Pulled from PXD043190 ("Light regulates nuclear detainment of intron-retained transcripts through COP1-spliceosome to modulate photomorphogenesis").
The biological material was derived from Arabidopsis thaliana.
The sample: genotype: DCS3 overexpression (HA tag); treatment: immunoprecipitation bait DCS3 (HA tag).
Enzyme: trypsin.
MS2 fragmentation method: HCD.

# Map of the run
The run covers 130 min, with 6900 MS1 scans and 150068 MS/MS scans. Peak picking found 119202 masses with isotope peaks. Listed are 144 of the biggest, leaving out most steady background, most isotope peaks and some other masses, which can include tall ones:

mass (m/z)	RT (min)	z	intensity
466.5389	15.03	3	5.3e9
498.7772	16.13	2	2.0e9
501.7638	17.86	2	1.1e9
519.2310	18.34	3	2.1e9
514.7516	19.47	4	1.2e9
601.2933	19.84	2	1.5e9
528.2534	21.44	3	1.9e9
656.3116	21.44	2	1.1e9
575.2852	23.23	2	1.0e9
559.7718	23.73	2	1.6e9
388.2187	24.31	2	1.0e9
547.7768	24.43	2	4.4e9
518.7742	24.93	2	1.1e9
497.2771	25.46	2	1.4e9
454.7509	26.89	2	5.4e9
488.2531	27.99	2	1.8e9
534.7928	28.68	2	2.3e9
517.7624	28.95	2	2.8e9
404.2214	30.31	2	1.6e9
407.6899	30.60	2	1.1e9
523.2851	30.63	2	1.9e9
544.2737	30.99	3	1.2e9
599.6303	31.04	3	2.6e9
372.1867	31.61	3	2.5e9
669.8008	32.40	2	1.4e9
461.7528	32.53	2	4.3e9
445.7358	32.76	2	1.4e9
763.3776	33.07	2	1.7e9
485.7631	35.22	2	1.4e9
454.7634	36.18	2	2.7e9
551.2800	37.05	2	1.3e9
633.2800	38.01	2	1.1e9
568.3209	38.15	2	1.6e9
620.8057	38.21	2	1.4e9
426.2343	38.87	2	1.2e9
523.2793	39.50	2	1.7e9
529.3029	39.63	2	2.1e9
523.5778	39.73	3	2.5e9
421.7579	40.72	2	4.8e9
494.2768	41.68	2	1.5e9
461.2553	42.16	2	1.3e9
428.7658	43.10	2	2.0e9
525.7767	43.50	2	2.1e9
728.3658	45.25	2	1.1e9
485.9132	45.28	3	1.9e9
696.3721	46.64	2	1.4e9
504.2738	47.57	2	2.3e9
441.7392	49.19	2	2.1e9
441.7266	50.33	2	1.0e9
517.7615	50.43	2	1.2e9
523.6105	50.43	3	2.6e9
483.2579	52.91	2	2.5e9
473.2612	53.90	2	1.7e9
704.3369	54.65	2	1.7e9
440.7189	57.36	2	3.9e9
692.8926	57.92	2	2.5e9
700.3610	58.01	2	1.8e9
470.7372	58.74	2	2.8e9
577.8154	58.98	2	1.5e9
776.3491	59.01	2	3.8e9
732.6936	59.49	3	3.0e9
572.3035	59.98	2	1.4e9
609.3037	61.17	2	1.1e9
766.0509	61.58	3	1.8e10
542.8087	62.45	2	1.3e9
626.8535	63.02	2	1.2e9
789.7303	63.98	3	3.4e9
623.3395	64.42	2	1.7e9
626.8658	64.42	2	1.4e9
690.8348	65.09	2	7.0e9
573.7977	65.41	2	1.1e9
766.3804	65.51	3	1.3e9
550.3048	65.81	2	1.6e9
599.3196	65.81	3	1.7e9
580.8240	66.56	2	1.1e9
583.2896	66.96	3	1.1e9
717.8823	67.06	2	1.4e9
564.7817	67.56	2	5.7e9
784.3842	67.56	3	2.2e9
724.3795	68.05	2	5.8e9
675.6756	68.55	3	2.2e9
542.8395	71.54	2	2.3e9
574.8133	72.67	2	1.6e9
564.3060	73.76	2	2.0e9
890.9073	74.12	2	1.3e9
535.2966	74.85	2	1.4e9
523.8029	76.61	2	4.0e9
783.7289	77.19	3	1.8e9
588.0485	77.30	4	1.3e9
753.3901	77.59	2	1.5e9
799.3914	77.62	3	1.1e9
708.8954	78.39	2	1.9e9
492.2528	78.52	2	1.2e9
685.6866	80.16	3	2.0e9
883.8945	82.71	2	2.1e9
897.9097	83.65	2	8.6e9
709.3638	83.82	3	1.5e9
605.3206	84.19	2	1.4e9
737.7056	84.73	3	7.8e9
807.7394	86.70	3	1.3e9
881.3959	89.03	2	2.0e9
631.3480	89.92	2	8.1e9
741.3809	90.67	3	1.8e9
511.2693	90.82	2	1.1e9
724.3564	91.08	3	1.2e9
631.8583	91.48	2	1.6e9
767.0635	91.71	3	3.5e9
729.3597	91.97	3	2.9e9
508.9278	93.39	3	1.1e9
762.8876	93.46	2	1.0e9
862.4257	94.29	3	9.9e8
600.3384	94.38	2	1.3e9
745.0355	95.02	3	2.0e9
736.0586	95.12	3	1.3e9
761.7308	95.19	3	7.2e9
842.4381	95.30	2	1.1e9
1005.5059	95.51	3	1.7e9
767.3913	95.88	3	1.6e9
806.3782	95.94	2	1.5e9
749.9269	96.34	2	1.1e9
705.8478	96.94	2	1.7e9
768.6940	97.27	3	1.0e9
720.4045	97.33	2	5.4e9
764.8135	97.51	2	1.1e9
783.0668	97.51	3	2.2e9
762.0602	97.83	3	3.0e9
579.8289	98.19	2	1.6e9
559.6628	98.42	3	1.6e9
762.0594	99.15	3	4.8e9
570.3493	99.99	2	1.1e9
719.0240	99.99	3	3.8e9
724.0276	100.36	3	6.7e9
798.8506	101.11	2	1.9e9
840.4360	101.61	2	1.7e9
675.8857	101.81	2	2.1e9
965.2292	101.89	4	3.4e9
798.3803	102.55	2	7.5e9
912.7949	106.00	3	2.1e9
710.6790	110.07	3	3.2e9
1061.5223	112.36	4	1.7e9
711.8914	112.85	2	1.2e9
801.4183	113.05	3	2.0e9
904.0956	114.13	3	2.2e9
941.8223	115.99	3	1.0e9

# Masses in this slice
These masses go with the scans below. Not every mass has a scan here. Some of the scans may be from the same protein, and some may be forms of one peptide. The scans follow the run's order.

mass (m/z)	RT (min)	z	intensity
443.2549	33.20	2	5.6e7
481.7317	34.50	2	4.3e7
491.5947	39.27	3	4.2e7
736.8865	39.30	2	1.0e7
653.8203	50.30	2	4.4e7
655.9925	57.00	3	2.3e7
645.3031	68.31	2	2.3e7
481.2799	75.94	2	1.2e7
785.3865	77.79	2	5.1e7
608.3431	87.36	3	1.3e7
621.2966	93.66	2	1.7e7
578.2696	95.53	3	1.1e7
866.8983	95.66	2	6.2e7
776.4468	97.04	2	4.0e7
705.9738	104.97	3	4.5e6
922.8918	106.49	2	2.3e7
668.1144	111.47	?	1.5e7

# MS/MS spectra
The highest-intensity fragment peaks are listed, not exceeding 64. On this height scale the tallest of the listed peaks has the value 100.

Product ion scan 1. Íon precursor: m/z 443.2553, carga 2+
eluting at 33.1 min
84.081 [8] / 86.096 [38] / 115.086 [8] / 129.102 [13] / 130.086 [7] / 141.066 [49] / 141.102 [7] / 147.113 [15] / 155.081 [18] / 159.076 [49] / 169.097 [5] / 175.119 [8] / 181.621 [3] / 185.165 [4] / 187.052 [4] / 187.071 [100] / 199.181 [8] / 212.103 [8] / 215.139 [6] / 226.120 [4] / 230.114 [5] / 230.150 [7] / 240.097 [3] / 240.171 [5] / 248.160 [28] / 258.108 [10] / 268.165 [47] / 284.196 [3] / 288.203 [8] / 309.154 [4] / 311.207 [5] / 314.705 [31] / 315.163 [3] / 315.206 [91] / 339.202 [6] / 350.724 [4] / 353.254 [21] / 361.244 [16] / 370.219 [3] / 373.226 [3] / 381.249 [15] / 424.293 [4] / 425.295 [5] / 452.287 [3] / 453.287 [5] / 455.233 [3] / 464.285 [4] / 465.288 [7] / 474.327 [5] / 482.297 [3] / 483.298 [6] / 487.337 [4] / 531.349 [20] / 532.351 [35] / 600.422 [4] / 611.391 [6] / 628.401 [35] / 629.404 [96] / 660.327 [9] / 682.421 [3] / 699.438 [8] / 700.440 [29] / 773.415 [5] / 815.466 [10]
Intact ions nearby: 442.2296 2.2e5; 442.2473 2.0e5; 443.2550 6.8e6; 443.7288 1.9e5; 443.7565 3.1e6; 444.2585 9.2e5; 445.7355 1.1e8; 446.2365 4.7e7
Identified fragments:
147.11	y1+
248.16	y2+
361.24	y3+
474.33	y4+
531.35	y5+
628.40	y6+
314.71	y6++
699.44	y7+
187.07	b2+
258.11	b3+
129.10	y1-H2O+
130.09	y1-NH3+
230.15	y2-H2O+
240.10	b3-H2O+
159.08	a2+
230.11	a3+
226.12	APG internal
268.17	PGL internal
284.20	GLI internal
339.20	APGL internal
381.25	PGLI internal
482.30	PGLIT internal
84.08	imm. K-NH3
86.10	imm. L/I
Top candidate: ADAPGLITK (prob. 0.99)
Protein: Allene oxide synthase, chloroplastic (CYP74A, Q96242)

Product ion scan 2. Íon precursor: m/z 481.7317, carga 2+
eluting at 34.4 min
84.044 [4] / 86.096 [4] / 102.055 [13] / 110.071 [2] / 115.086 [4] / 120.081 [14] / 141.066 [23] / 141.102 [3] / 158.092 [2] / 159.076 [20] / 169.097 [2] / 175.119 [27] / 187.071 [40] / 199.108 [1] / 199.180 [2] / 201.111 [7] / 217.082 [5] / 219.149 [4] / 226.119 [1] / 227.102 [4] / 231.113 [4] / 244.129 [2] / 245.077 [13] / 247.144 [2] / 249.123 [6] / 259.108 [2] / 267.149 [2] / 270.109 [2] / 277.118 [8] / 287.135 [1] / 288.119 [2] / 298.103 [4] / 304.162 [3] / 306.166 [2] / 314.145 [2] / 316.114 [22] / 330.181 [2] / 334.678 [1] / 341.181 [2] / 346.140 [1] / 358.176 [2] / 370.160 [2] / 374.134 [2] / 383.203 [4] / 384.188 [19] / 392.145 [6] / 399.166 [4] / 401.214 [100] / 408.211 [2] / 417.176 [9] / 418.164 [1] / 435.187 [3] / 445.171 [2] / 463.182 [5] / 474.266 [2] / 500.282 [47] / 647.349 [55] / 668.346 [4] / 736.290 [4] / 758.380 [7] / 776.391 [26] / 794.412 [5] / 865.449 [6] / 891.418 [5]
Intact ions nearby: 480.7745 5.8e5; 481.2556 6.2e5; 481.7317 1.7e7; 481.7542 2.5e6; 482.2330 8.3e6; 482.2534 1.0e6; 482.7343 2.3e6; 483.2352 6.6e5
Identified fragments:
175.12	y1+
304.16	y2+
401.21	y3+
500.28	y4+
647.35	y5+
776.39	y6+
891.42	y7+
187.07	b2+
316.11	b3+
463.18	b4+
158.09	y1-NH3+
287.14	y2-NH3+
383.20	y3-H2O+
384.19	y3-NH3+
758.38	y6-H2O+
298.10	b3-H2O+
445.17	b4-H2O+
159.08	a2+
288.12	a3+
435.19	a4+
199.11	PE-CO internal
217.08	DE-CO internal
219.15	FV-CO internal
227.10	PE internal
245.08	DE internal
247.14	FV internal
249.12	EF-CO internal
259.11	EF-H2O internal
277.12	EF internal
374.13	DEF-H2O internal
392.15	DEF internal
84.04	imm. E-H2O
102.06	imm. E
120.08	imm. F
Top candidate: ADEFVPER (prob. 0.99)
Protein: Allene oxide synthase, chloroplastic (CYP74A, Q96242)

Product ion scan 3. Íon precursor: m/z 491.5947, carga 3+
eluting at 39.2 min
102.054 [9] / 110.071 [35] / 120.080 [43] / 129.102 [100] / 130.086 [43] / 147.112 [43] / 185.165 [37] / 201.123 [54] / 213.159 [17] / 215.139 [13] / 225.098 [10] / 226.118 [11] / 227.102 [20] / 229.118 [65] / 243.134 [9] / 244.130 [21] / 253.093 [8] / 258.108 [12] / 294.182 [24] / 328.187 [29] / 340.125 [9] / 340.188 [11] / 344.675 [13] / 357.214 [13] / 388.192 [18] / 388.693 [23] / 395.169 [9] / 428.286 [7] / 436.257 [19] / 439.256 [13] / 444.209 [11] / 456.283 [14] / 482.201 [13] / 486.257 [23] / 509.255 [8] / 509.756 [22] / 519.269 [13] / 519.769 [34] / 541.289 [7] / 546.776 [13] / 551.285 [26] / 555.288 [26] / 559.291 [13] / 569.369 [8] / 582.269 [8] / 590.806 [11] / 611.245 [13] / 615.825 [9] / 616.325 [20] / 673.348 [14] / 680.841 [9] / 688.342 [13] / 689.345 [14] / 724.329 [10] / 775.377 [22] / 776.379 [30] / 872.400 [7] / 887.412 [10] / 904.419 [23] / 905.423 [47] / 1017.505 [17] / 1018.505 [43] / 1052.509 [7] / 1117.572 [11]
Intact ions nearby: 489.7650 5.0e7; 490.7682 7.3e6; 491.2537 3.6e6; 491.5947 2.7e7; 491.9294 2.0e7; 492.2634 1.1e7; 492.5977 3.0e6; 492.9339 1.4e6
Identified fragments:
147.11	y1+
294.18	y2+
436.26	y4+
551.29	y5+
688.34	y6+
344.68	y6++
775.38	y7+
388.19	y7++
904.42	y8+
1017.51	y9+
509.26	y9++
244.13	b2+
357.21	b3+
456.28	b4+
569.37	b5+
519.27	b9++
129.10	y1-H2O+
130.09	y1-NH3+
226.12	b2-H2O+
227.10	b2-NH3+
340.19	b3-NH3+
439.26	b4-NH3+
428.29	a4+
258.11	DAA internal
328.19	DLV internal
340.13	SHD internal
395.17	HDAA internal
102.05	imm. E
110.07	imm. H
120.08	imm. F
Top candidate: KDLVIESHDAAFK (prob. 0.99)
Protein: Allene oxide synthase, chloroplastic (CYP74A, Q96242)

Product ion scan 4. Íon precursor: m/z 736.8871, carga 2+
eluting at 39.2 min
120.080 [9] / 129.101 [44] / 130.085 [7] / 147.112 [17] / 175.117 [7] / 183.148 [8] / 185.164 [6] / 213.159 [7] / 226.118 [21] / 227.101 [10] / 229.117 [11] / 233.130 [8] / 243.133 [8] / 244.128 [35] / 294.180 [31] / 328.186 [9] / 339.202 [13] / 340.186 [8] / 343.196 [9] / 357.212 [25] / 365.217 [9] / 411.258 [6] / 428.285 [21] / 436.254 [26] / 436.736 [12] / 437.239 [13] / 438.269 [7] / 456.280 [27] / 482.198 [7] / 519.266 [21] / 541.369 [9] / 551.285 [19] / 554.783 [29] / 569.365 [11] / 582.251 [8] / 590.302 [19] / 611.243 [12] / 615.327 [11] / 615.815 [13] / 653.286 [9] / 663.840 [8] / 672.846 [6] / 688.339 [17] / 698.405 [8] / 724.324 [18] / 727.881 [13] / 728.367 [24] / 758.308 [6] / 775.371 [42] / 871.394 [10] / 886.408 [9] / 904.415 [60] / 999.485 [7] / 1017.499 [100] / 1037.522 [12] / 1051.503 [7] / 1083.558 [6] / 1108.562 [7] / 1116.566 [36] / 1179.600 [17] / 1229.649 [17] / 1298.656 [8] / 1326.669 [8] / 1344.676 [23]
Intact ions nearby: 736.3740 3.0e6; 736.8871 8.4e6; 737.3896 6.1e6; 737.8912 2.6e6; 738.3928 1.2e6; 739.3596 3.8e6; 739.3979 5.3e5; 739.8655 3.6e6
Same neutral mass as scan 3, at another charge and at about the same time. The peaks in common include scan 3's y1+, y2+, y4+, y5+, y6+, y7+, y8+ and y9+.
Identified fragments:
147.11	y1+
294.18	y2+
365.22	y3+
436.25	y4+
551.29	y5+
688.34	y6+
775.37	y7+
904.42	y8+
1017.50	y9+
1116.57	y10+
1229.65	y11+
615.33	y11++
1344.68	y12+
672.85	y12++
244.13	b2+
357.21	b3+
456.28	b4+
569.37	b5+
698.41	b6+
1037.52	b9+
519.27	b9++
1108.56	b10+
554.78	b10++
1179.60	b11+
590.30	b11++
1326.67	b12+
663.84	b12++
129.10	y1-H2O+
130.09	y1-NH3+
886.41	y8-H2O+
999.49	y9-H2O+
226.12	b2-H2O+
227.10	b2-NH3+
339.20	b3-H2O+
340.19	b3-NH3+
438.27	b4-H2O+
428.29	a4+
541.37	a5+
727.88	precursor-H2O++
185.16	LV-CO internal
213.16	LV internal
229.12	DL internal
243.13	IE internal
328.19	DLV internal
120.08	imm. F
Top candidate: KDLVIESHDAAFK (prob. 0.99)
Protein: Allene oxide synthase, chloroplastic (CYP74A, Q96242)

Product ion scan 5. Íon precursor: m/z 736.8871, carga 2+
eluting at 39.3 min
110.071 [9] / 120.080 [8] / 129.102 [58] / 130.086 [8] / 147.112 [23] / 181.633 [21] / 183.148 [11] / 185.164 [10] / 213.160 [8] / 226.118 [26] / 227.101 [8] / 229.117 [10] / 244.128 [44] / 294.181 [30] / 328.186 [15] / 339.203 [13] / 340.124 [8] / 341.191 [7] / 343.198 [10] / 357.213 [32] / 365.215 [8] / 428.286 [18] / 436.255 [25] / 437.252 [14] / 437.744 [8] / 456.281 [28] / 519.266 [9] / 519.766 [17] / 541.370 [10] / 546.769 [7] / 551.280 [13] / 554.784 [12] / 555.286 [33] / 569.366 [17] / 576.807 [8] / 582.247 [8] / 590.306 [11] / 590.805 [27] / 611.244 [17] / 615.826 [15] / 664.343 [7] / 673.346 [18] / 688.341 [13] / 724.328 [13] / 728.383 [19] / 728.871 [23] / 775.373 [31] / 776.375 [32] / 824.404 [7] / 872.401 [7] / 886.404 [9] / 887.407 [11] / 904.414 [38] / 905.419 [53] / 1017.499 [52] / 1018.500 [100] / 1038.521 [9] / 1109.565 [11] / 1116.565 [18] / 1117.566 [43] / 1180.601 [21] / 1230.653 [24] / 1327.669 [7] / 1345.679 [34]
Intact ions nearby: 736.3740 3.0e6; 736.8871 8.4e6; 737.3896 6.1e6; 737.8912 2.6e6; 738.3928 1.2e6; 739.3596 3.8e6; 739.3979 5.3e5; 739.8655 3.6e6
Same precursor as scan 4 and at about the same time. Shared peaks include scan 4's y3+, y4+, y5+, y6+, y7+, y8+, y9+ and y10+.
Identified fragments:
147.11	y1+
294.18	y2+
365.22	y3+
436.26	y4+
551.28	y5+
688.34	y6+
775.37	y7+
904.41	y8+
1017.50	y9+
1116.57	y10+
244.13	b2+
357.21	b3+
456.28	b4+
569.37	b5+
519.27	b9++
554.78	b10++
590.31	b11++
129.10	y1-H2O+
130.09	y1-NH3+
886.40	y8-H2O+
226.12	b2-H2O+
227.10	b2-NH3+
339.20	b3-H2O+
341.19	b6-NH3++
428.29	a4+
541.37	a5+
728.38	precursor-NH3++
185.16	LV-CO internal
213.16	LV internal
229.12	DL internal
328.19	DLV internal
340.12	SHD internal
110.07	imm. H
120.08	imm. F
Top candidate: KDLVIESHDAAFK (prob. 0.99)
Protein: Allene oxide synthase, chloroplastic (CYP74A, Q96242)

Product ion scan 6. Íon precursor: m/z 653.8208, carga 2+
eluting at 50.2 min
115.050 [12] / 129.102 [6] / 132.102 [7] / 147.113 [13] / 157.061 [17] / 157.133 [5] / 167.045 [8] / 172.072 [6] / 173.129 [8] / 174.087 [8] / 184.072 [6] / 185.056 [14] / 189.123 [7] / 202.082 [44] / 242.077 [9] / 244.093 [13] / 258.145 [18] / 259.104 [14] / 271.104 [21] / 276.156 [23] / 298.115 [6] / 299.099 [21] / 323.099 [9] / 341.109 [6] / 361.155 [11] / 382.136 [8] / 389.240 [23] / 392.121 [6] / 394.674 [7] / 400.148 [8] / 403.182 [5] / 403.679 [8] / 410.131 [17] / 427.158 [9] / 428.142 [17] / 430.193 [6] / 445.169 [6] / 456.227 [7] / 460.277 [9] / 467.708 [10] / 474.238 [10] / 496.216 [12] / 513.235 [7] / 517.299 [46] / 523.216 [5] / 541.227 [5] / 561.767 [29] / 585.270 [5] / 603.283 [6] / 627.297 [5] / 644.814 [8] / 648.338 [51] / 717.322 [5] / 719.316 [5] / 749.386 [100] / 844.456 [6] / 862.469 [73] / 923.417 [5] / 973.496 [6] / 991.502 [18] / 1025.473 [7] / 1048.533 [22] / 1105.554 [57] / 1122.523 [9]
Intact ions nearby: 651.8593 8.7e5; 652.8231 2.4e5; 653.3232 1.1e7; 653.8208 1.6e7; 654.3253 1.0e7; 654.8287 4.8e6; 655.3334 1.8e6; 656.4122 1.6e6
Identified fragments:
147.11	y1+
276.16	y2+
389.24	y3+
460.28	y4+
517.30	y5+
648.34	y6+
749.39	y7+
862.47	y8+
1048.53	y10+
1105.55	y11+
202.08	b2+
259.10	b3+
445.17	b5+
129.10	y1-H2O+
258.15	y2-H2O+
844.46	y8-H2O+
973.50	y9-H2O+
184.07	b2-H2O+
185.06	b2-NH3+
242.08	b3-NH3+
298.12	b4-H2O+
299.10	b4-NH3+
427.16	b5-H2O+
428.14	b5-NH3+
541.23	b6-NH3+
174.09	a2+
644.81	precursor-H2O++
115.05	GG internal
172.07	NG internal
244.09	GGE internal
361.16	TMGA internal
Top candidate: SNGGELTMGAIEK (prob. 0.99)
Protein: Allene oxide synthase, chloroplastic (CYP74A, Q96242)

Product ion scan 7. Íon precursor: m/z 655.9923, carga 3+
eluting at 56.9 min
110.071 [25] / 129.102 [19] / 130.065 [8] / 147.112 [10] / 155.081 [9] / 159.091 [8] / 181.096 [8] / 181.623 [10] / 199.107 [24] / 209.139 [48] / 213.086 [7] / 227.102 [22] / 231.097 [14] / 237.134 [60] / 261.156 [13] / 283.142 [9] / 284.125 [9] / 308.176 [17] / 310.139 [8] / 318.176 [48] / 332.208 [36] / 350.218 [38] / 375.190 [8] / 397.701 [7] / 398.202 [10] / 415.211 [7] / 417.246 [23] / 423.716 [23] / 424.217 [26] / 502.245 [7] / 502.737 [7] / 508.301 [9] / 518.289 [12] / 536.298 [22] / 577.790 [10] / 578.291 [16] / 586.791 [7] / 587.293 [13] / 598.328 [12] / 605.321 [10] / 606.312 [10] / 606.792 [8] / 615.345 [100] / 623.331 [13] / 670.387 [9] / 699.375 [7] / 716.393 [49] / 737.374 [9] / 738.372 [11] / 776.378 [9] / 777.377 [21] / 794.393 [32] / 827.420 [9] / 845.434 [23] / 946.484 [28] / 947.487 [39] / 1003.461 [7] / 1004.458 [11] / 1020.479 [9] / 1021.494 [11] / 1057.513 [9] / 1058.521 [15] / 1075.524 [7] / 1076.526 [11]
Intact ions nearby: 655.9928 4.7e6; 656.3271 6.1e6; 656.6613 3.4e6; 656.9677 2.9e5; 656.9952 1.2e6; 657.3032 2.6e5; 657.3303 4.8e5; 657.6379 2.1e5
Identified fragments:
147.11	y1+
261.16	y2+
318.18	y3+
417.25	y4+
518.29	y5+
615.35	y6+
308.18	y6++
716.39	y7+
845.43	y8+
946.48	y9+
1075.52	y10+
586.79	y11++
237.13	b2+
350.22	b3+
536.30	b4+
623.33	b5+
737.37	b6+
794.39	b7+
397.70	b7++
1020.48	b9+
129.10	y1-H2O+
827.42	y8-H2O+
1057.51	y10-H2O+
577.79	y11-H2O++
606.79	y12-NH3++
332.21	b3-H2O+
605.32	b5-H2O+
776.38	b7-H2O+
1003.46	b9-NH3+
209.14	a2+
508.30	a4+
155.08	GP internal
181.10	TP-H2O internal
199.11	TP internal
213.09	ET-H2O internal
227.10	PE internal
231.10	ET internal
284.13	GPE internal
110.07	imm. H
159.09	imm. W
Top candidate: HVLWSNGPETETPTVGNK (prob. 0.99)
Protein: Allene oxide synthase, chloroplastic (CYP74A, Q96242)

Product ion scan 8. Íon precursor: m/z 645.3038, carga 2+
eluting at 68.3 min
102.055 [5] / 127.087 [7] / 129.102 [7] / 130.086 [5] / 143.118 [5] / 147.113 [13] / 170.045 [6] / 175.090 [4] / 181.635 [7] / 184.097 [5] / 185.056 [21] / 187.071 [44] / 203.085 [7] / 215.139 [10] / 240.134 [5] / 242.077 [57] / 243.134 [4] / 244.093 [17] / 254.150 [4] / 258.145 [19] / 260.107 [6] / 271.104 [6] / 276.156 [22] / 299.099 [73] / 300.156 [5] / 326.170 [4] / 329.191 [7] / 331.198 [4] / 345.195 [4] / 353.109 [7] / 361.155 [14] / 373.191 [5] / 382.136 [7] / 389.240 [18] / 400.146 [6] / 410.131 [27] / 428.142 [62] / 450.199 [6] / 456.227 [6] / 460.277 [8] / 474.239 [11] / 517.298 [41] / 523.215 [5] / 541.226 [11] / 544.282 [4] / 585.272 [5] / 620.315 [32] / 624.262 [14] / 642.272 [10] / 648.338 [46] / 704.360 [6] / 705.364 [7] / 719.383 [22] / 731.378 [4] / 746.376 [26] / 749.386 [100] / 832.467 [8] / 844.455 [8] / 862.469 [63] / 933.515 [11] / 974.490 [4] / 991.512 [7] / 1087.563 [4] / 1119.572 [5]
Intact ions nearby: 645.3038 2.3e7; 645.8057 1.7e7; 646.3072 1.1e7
Compared with scan 6, the neutral mass is about 17.03 Da lighter. Shared peaks include that scan's y1+, y2+, y3+, y4+, y5+, y6+, y7+ and y8+. Moved by the same mass: scan 6's b3+ to 242.08, b5+ to 428.14.
Identified fragments:
147.11	y1+
276.16	y2+
389.24	y3+
460.28	y4+
517.30	y5+
648.34	y6+
749.39	y7+
862.47	y8+
991.51	y9+
185.06	b2+
242.08	b3+
299.10	b4+
428.14	b5+
541.23	b6+
642.27	b7+
129.10	y1-H2O+
130.09	y1-NH3+
258.15	y2-H2O+
731.38	y7-H2O+
844.46	y8-H2O+
974.49	y9-NH3+
544.28	y11-H2O++
410.13	b5-H2O+
523.22	b6-H2O+
624.26	b7-H2O+
271.10	a4+
400.15	a5+
187.07	GE internal
215.14	LT internal
243.13	EL internal
244.09	GGE internal
260.11	MGA internal
300.16	GEL internal
361.16	TMGA internal
373.19	MGAI internal
102.06	imm. E
Top candidate: SN[Ammonia-loss]GGELTMGAIEK (prob. 0.75)
Protein: Allene oxide synthase, chloroplastic (CYP74A, Q96242), if the peptide is right

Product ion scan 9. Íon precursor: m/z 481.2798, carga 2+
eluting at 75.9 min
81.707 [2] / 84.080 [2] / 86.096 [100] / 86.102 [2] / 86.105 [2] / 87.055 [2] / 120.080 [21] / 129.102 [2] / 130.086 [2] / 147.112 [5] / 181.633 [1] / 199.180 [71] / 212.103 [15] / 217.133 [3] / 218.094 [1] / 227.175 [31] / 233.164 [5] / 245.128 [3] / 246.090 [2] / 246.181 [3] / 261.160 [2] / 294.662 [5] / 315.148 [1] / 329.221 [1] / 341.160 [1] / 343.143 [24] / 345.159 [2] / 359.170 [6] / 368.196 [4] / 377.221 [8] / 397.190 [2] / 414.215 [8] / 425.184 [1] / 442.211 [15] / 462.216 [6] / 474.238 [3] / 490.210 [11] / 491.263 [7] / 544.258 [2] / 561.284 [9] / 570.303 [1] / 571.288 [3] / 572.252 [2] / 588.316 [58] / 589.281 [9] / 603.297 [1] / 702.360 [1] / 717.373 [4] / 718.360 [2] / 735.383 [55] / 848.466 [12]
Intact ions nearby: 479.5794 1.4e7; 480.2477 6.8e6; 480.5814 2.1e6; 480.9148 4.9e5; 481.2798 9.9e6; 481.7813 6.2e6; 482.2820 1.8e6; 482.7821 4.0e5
Identified fragments:
147.11	y1+
246.18	y2+
377.22	y3+
491.26	y4+
588.32	y5+
294.66	y5++
735.38	y6+
368.20	y6++
848.47	y7+
227.18	b2+
129.10	y1-H2O+
130.09	y1-NH3+
474.24	y4-NH3+
571.29	y5-NH3+
718.36	y6-NH3+
199.18	a2+
212.10	PN internal
217.13	FP-CO internal
218.09	NM-CO internal
233.16	LF-CO internal
245.13	FP internal
246.09	NM internal
261.16	LF internal
343.14	PNM internal
345.16	NMV internal
359.17	FPN internal
442.21	PNMV internal
490.21	FPNM internal
84.08	imm. K-NH3
86.10	imm. L/I
87.06	imm. N
120.08	imm. F
Top candidate: ILFPNMVK (prob. 0.99)
Protein: Allene oxide synthase, chloroplastic (CYP74A, Q96242)

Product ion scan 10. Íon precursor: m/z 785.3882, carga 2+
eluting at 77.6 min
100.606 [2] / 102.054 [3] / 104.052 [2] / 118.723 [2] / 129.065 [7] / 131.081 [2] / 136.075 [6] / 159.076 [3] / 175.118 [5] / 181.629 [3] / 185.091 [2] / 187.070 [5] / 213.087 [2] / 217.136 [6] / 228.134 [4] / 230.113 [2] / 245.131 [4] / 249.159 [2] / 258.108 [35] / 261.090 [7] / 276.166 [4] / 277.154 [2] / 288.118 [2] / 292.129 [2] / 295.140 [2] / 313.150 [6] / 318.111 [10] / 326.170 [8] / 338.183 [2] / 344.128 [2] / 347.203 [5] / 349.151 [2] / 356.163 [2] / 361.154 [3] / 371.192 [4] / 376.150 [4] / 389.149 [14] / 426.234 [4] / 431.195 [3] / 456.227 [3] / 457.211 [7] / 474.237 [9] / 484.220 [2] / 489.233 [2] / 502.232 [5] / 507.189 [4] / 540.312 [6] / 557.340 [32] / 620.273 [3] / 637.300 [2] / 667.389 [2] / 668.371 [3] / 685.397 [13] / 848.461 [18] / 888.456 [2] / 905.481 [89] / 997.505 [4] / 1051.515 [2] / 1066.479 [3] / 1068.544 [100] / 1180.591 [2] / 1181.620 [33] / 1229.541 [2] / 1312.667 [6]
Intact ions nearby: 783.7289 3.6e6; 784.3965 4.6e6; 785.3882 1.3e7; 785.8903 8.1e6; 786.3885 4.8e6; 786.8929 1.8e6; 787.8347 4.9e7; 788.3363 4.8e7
Identified fragments:
175.12	y1+
276.17	y2+
347.20	y3+
557.34	y5+
685.40	y6+
848.46	y7+
905.48	y8+
1068.54	y9+
1181.62	y10+
1312.67	y11+
129.07	b2+
258.11	b3+
389.15	b4+
502.23	b5+
540.31	y5-NH3+
667.39	y6-H2O+
668.37	y6-NH3+
888.46	y8-NH3+
1051.52	y9-NH3+
484.22	b5-H2O+
230.11	a3+
361.15	a4+
474.24	a5+
159.08	GE-CO internal
187.07	GE internal
217.14	ML-CO internal
245.13	ML internal
249.16	LY-CO internal
261.09	EM internal
277.15	LY internal
292.13	YQ internal
318.11	GEM internal
349.15	GYQ internal
431.20	GEML internal
102.05	imm. E
104.05	imm. M
136.08	imm. Y
Top candidate: AGEMLYGYQPLATR (prob. 0.99)
Protein: Allene oxide synthase, chloroplastic (CYP74A, Q96242)

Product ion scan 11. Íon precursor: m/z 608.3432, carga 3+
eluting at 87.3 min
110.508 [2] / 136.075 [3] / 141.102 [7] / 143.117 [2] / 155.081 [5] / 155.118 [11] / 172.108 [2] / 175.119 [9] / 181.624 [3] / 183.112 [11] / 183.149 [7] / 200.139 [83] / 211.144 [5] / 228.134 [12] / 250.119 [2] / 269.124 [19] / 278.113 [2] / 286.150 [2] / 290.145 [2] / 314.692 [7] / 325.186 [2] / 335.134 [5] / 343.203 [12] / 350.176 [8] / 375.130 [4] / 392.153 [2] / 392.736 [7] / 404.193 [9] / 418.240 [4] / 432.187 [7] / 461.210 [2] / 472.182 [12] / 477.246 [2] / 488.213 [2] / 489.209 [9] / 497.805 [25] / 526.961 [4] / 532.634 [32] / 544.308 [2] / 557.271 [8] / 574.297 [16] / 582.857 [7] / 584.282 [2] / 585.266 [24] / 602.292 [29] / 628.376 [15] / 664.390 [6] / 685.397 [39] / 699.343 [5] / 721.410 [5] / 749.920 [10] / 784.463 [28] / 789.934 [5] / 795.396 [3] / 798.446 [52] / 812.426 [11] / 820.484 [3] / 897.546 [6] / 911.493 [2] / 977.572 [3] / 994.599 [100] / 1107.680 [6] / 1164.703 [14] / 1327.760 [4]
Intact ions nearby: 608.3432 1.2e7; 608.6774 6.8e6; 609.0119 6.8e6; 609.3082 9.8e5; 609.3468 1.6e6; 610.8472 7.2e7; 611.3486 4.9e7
Identified fragments:
175.12	y1+
290.15	y2+
418.24	y3+
628.38	y5+
314.69	y5++
685.40	y6+
343.20	y6++
784.46	y7+
392.74	y7++
897.55	y8+
994.60	y9+
497.81	y9++
1107.68	y10+
1164.70	y11+
582.86	y11++
1327.76	y12+
664.39	y12++
721.41	y13++
749.92	y14++
798.45	y15++
532.63	y15+++
228.13	b2+
325.19	b3+
977.57	y9-NH3+
789.93	y15-NH3++
200.14	a2+
155.08	PG internal
183.15	IP-CO internal
211.14	IP internal
250.12	NY-CO internal
269.12	PGN internal
278.11	NY internal
335.13	GNY internal
392.15	GNYG internal
432.19	PGNY internal
489.21	PGNYG internal
602.29	PGNYGL internal
136.08	imm. Y
Top candidate: NIPGNYGLPIVGPIKDR (prob. 0.99)
Protein: Allene oxide synthase, chloroplastic (CYP74A, Q96242)

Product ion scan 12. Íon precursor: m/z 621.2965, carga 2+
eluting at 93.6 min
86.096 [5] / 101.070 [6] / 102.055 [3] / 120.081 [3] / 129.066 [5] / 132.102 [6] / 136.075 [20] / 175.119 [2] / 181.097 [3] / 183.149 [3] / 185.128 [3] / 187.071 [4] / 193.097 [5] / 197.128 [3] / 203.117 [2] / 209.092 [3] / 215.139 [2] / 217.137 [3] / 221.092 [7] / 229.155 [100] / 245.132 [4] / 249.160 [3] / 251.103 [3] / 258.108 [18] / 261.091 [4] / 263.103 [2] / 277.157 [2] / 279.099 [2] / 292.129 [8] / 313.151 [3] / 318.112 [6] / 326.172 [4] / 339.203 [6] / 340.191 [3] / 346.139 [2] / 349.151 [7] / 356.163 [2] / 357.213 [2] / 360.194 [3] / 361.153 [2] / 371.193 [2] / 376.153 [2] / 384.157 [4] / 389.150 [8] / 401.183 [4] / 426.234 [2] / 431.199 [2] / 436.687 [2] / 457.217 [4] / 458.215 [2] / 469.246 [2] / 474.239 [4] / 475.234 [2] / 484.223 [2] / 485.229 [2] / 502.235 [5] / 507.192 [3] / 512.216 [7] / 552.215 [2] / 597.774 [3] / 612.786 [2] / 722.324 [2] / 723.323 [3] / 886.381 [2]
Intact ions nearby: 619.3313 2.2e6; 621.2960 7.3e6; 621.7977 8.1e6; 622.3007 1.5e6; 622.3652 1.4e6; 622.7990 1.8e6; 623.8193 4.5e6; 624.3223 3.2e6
Compared with scan 10, this peptide measures about 328.18 Da lighter. The peaks in common include that scan's b2+, b3+, b4+ and b5+. Moved by the same mass: that scan's y5+ to 229.16 (y2+ here), y6+ to 357.21 (y3+ here).
Identified fragments:
132.10	y1+
229.16	y2+
357.21	y3+
129.07	b2+
258.11	b3+
389.15	b4+
502.24	b5+
722.32	b7+
339.20	y3-H2O+
340.19	y3-NH3+
484.22	b5-H2O+
101.07	a2+
361.15	a4+
474.24	a5+
612.79	precursor-NH3++
187.07	GE internal
193.10	YG-CO internal
217.14	ML-CO internal
221.09	YG internal
245.13	ML internal
249.16	LY-CO internal
261.09	EM internal
277.16	LY internal
292.13	YQ internal
318.11	GEM internal
349.15	GYQ internal
384.16	YGY internal
431.20	GEML internal
512.22	YGYQ internal
86.10	imm. L/I
102.06	imm. E
136.08	imm. Y
Top candidate: AGEMLYGYQPL (prob. 0.99)
Protein: Allene oxide synthase, chloroplastic (CYP74A, Q96242)

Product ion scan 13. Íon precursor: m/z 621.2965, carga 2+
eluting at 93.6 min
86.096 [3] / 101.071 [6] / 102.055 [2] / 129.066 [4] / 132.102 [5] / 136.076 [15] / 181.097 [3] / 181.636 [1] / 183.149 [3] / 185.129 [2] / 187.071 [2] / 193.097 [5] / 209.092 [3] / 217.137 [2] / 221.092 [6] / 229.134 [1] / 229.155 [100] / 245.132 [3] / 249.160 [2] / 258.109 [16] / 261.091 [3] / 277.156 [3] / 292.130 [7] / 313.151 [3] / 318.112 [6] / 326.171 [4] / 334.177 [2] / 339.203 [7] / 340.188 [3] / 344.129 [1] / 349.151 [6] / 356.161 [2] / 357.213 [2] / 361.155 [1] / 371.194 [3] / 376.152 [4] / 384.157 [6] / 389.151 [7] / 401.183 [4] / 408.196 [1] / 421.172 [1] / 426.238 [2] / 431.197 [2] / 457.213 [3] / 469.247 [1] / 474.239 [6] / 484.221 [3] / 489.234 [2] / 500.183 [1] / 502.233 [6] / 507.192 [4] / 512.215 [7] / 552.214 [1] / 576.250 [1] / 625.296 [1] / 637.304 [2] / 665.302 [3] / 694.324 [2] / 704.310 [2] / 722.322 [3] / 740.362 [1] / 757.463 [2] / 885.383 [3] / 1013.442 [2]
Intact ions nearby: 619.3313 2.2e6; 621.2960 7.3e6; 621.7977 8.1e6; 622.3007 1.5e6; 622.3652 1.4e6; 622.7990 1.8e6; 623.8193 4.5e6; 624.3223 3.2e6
The same precursor as scan 12 and at about the same time. Shared peaks include scan 12's b2+, b3+, b4+, b5+, b7+, y1+, y2+ and y3+.
Identified fragments:
132.10	y1+
229.16	y2+
357.21	y3+
740.36	y6+
129.07	b2+
258.11	b3+
389.15	b4+
502.23	b5+
665.30	b6+
722.32	b7+
885.38	b8+
1013.44	b9+
339.20	y3-H2O+
340.19	y3-NH3+
484.22	b5-H2O+
704.31	b7-H2O+
101.07	a2+
361.16	a4+
474.24	a5+
637.30	a6+
694.32	a7+
187.07	GE internal
193.10	YG-CO internal
217.14	ML-CO internal
221.09	YG internal
245.13	ML internal
249.16	LY-CO internal
261.09	EM internal
277.16	LY internal
292.13	YQ internal
318.11	GEM internal
334.18	LYG internal
349.15	GYQ internal
384.16	YGY internal
408.20	MLY internal
431.20	GEML internal
512.22	YGYQ internal
86.10	imm. L/I
102.06	imm. E
136.08	imm. Y
Top candidate: AGEMLYGYQPL (prob. 0.99)
Protein: Allene oxide synthase, chloroplastic (CYP74A, Q96242)

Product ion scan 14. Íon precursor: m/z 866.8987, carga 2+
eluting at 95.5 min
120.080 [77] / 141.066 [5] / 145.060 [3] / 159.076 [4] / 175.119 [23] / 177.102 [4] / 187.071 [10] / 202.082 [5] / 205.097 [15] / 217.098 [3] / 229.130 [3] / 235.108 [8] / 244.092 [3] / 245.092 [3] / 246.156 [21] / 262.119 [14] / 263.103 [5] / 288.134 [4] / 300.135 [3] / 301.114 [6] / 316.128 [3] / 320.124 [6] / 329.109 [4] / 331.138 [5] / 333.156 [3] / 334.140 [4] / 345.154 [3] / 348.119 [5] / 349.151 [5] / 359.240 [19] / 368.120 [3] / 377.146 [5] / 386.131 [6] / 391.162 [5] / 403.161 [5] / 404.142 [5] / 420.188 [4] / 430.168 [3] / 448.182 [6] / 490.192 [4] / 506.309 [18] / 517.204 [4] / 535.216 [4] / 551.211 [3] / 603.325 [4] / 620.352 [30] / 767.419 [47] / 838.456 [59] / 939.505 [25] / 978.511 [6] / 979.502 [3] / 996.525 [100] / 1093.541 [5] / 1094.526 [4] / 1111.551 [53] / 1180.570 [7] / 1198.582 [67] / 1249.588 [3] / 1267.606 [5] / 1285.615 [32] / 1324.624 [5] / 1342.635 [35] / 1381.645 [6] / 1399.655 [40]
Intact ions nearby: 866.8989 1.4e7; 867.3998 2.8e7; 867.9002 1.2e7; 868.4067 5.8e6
Identified fragments:
175.12	y1+
246.16	y2+
359.24	y3+
506.31	y4+
620.35	y5+
767.42	y6+
838.46	y7+
939.51	y8+
996.53	y9+
1111.55	y10+
1198.58	y11+
1285.62	y12+
1342.64	y13+
1399.66	y14+
187.07	b2+
334.14	b3+
391.16	b4+
448.18	b5+
535.22	b6+
229.13	y2-NH3+
603.33	y5-NH3+
978.51	y9-H2O+
979.50	y9-NH3+
1093.54	y10-H2O+
1094.53	y10-NH3+
1180.57	y11-H2O+
1267.61	y12-H2O+
1324.62	y13-H2O+
1381.65	y14-H2O+
316.13	b3-H2O+
430.17	b5-H2O+
517.20	b6-H2O+
159.08	a2+
420.19	a5+
145.06	GS internal
177.10	FG-CO internal
202.08	GGS internal
205.10	FG internal
235.11	DF-CO internal
262.12	FN internal
263.10	DF internal
320.12	DFG internal
333.16	AFN internal
349.15	FGGS internal
377.15	DFGG internal
120.08	imm. F
Top candidate: ADFGGSSDGTAFNFLAR (prob. 0.99)
Protein: Allene oxide synthase, chloroplastic (CYP74A, Q96242)

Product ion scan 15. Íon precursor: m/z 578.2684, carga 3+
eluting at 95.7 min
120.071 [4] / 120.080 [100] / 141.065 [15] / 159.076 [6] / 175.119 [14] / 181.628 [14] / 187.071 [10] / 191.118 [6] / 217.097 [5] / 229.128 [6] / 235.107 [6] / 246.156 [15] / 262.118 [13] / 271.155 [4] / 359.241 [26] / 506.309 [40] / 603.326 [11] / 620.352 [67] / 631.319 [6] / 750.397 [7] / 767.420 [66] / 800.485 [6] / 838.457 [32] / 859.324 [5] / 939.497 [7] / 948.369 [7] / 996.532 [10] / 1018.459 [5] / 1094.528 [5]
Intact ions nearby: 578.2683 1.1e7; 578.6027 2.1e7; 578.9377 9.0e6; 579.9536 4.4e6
The same neutral mass as scan 14, at another charge and at about the same time. Shared peaks include that scan's y2+, y3+, y4+, y5+, y6+, y7+, y8+ and y9+.
Identified fragments:
175.12	y1+
246.16	y2+
359.24	y3+
506.31	y4+
620.35	y5+
767.42	y6+
838.46	y7+
939.50	y8+
996.53	y9+
187.07	b2+
229.13	y2-NH3+
603.33	y5-NH3+
750.40	y6-NH3+
1094.53	y10-NH3+
948.37	b11-H2O+
159.08	a2+
262.12	FN internal
120.08	imm. F
Top candidate: ADFGGSSDGTAFNFLAR (prob. 0.99)
Protein: Allene oxide synthase, chloroplastic (CYP74A, Q96242)

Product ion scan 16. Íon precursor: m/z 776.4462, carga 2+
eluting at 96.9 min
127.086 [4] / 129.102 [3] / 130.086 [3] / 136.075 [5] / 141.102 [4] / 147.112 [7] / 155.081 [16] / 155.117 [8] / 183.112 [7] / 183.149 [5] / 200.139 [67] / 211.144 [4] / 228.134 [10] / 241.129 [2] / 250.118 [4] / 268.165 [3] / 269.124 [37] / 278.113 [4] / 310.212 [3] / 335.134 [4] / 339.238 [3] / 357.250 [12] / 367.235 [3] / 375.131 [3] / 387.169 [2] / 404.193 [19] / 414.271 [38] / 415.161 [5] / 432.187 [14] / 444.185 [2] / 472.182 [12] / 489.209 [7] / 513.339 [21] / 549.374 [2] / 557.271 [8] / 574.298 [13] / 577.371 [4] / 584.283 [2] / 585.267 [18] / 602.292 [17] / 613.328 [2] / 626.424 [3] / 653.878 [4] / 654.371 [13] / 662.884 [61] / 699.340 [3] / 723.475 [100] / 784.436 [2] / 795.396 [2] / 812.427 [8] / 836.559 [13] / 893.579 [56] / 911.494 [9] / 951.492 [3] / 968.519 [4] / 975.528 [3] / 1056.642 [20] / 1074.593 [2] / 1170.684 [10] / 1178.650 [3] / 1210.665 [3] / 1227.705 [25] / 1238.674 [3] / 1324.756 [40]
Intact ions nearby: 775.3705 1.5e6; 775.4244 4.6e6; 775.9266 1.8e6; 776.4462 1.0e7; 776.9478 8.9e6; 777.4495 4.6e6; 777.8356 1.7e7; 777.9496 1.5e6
Compared with scan 11, this peptide measures about 271.13 Da lighter. The peaks in common include scan 11's b2+. Moved by the same mass: that scan's y3+ to 147.11 (y1+ here), y5+ to 357.25 (y3+ here), y6+ to 414.27 (y4+ here), y7+ to 513.34 (y5+ here), y8+ to 626.42 (y6+ here).
Identified fragments:
147.11	y1+
357.25	y3+
414.27	y4+
513.34	y5+
626.42	y6+
723.48	y7+
836.56	y8+
893.58	y9+
1056.64	y10+
1170.68	y11+
1227.71	y12+
1324.76	y13+
662.88	y13++
228.13	b2+
129.10	y1-H2O+
130.09	y1-NH3+
339.24	y3-H2O+
654.37	y13-NH3++
200.14	a2+
127.09	PG-CO internal
155.08	PG internal
183.15	IP-CO internal
211.14	IP internal
250.12	NY-CO internal
268.17	IPG internal
269.12	PGN internal
278.11	NY internal
310.21	PIV internal
335.13	GNY internal
367.24	PIVG internal
432.19	PGNY internal
489.21	PGNYG internal
577.37	PIVGPI internal
602.29	PGNYGL internal
136.08	imm. Y
Top candidate: NIPGNYGLPIVGPIK (prob. 0.99)
Protein: Allene oxide synthase, chloroplastic (CYP74A, Q96242)

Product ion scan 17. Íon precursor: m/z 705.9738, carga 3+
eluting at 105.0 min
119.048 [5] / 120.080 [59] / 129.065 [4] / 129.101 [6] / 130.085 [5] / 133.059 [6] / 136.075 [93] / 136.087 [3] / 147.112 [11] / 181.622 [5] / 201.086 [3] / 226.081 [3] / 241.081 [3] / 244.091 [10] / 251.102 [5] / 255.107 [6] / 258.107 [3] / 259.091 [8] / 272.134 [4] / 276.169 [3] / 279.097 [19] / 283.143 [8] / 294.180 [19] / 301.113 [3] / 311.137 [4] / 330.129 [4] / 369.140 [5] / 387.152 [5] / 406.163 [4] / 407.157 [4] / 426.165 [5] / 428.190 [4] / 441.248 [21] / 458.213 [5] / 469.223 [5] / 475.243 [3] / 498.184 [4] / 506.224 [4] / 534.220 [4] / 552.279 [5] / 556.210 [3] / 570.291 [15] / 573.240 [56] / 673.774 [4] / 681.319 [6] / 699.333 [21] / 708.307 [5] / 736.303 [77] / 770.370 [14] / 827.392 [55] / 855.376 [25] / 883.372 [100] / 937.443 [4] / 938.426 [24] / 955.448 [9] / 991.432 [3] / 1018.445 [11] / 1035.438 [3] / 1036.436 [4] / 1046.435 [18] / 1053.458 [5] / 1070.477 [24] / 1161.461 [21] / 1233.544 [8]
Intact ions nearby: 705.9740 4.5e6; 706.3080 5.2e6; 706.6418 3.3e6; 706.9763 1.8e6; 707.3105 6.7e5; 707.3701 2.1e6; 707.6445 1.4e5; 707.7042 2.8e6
Identified fragments:
147.11	y1+
294.18	y2+
441.25	y3+
570.29	y4+
699.33	y5+
770.37	y6+
827.39	y7+
955.45	y8+
1070.48	y9+
1233.54	y10+
272.13	b2+
458.21	b3+
573.24	b4+
736.30	b5+
883.37	b6+
1046.44	b7+
1161.46	b8+
673.77	b10++
129.10	y1-H2O+
130.09	y1-NH3+
276.17	y2-H2O+
552.28	y4-H2O+
681.32	y5-H2O+
937.44	y8-H2O+
938.43	y8-NH3+
469.22	y8-H2O++
1053.46	y9-NH3+
255.11	b2-NH3+
556.21	b4-NH3+
708.31	a5+
855.38	a6+
1018.45	a7+
129.07	GA internal
201.09	AE internal
241.08	EE-H2O internal
244.09	DQ internal
251.10	DY-CO internal
258.11	GAE internal
259.09	EE internal
279.10	DY internal
283.14	YF-CO internal
301.11	DQG internal
311.14	YF internal
330.13	AEE internal
387.15	GAEE internal
406.16	EEF internal
407.16	YDQ internal
426.17	DYF internal
120.08	imm. F
136.08	imm. Y
Top candidate: DRWDYFYDQGAEEFFK (prob. 0.99)
Protein: Allene oxide synthase, chloroplastic (CYP74A, Q96242)

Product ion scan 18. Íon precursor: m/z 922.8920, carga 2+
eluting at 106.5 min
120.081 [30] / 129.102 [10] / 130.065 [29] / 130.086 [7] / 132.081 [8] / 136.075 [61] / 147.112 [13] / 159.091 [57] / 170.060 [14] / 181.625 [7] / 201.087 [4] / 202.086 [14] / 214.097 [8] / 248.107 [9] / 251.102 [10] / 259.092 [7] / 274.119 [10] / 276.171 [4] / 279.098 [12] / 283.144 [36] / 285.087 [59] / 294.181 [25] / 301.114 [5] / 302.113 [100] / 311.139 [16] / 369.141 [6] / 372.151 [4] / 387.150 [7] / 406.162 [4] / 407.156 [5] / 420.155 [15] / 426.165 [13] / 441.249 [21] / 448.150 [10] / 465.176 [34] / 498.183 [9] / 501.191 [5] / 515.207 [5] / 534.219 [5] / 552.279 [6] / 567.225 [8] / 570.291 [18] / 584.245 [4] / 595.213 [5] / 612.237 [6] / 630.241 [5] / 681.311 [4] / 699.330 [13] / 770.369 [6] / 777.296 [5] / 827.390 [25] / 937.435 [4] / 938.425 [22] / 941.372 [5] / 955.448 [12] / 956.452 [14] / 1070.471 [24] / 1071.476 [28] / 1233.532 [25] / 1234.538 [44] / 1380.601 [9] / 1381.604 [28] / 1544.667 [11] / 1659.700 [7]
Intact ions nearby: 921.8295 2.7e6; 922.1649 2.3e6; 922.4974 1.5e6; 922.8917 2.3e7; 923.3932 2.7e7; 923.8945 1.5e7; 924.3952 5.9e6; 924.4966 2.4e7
Against scan 17, the neutral mass is about 271.13 Da lighter. Recurring here: scan 17's y3+, y4+, y5+, y6+, y7+, y8+, y9+ and y10+. Shifted by that mass: scan 17's b4+ to 302.11 (b2+ here), b5+ to 465.18 (b3+ here), b6+ to 612.24 (b4+ here).
Identified fragments:
147.11	y1+
294.18	y2+
441.25	y3+
570.29	y4+
699.33	y5+
770.37	y6+
827.39	y7+
955.45	y8+
1070.47	y9+
1233.53	y10+
1380.60	y11+
302.11	b2+
465.18	b3+
612.24	b4+
129.10	y1-H2O+
130.09	y1-NH3+
276.17	y2-H2O+
552.28	y4-H2O+
681.31	y5-H2O+
937.44	y8-H2O+
938.43	y8-NH3+
274.12	a2+
584.25	a4+
201.09	AE internal
251.10	DY-CO internal
259.09	EE internal
279.10	DY internal
283.14	YF-CO internal
301.11	DQG internal
311.14	YF internal
372.15	DQGA internal
387.15	GAEE internal
406.16	EEF internal
407.16	YDQ internal
426.17	DYF internal
120.08	imm. F
136.08	imm. Y
159.09	imm. W
956.45	y8+ isotope
1071.48	y9+ isotope
Top candidate: WDYFYDQGAEEFFK (prob. 0.99)
Protein: Allene oxide synthase, chloroplastic (CYP74A, Q96242)

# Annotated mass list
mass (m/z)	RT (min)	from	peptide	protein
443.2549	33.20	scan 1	ADAPGLITK	CYP74A
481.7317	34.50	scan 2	ADEFVPER	CYP74A
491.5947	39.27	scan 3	KDLVIESHDAAFK	CYP74A
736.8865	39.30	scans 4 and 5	KDLVIESHDAAFK	CYP74A
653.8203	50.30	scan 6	SNGGELTMGAIEK	CYP74A
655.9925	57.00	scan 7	HVLWSNGPETETPTVGNK	CYP74A
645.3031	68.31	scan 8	SN[Ammonia-loss]GGELTMGAIEK (uncertain)	CYP74A, if the peptide is right
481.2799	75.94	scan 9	ILFPNMVK	CYP74A
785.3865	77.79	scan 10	AGEMLYGYQPLATR	CYP74A
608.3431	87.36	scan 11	NIPGNYGLPIVGPIKDR	CYP74A
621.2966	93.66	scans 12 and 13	AGEMLYGYQPL	CYP74A
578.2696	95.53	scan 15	ADFGGSSDGTAFNFLAR	CYP74A
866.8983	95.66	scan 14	ADFGGSSDGTAFNFLAR	CYP74A
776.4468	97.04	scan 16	NIPGNYGLPIVGPIK	CYP74A
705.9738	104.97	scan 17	DRWDYFYDQGAEEFFK	CYP74A
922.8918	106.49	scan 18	WDYFYDQGAEEFFK	CYP74A
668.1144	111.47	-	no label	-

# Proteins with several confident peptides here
- Scans 1, 2, 3, 4, 5, 6, 7, 9, 10, 11, 12, 13, 14, 15, 16, 17 and 18: 13 peptides of Allene oxide synthase, chloroplastic (CYP74A, Q96242). These scans cover residues 56-86, 207-223, 237-245, 328-335, 358-370, 397-409, 412-425, 433-440 and 452-469 of its 518 residues. Scan 8 may belong here too.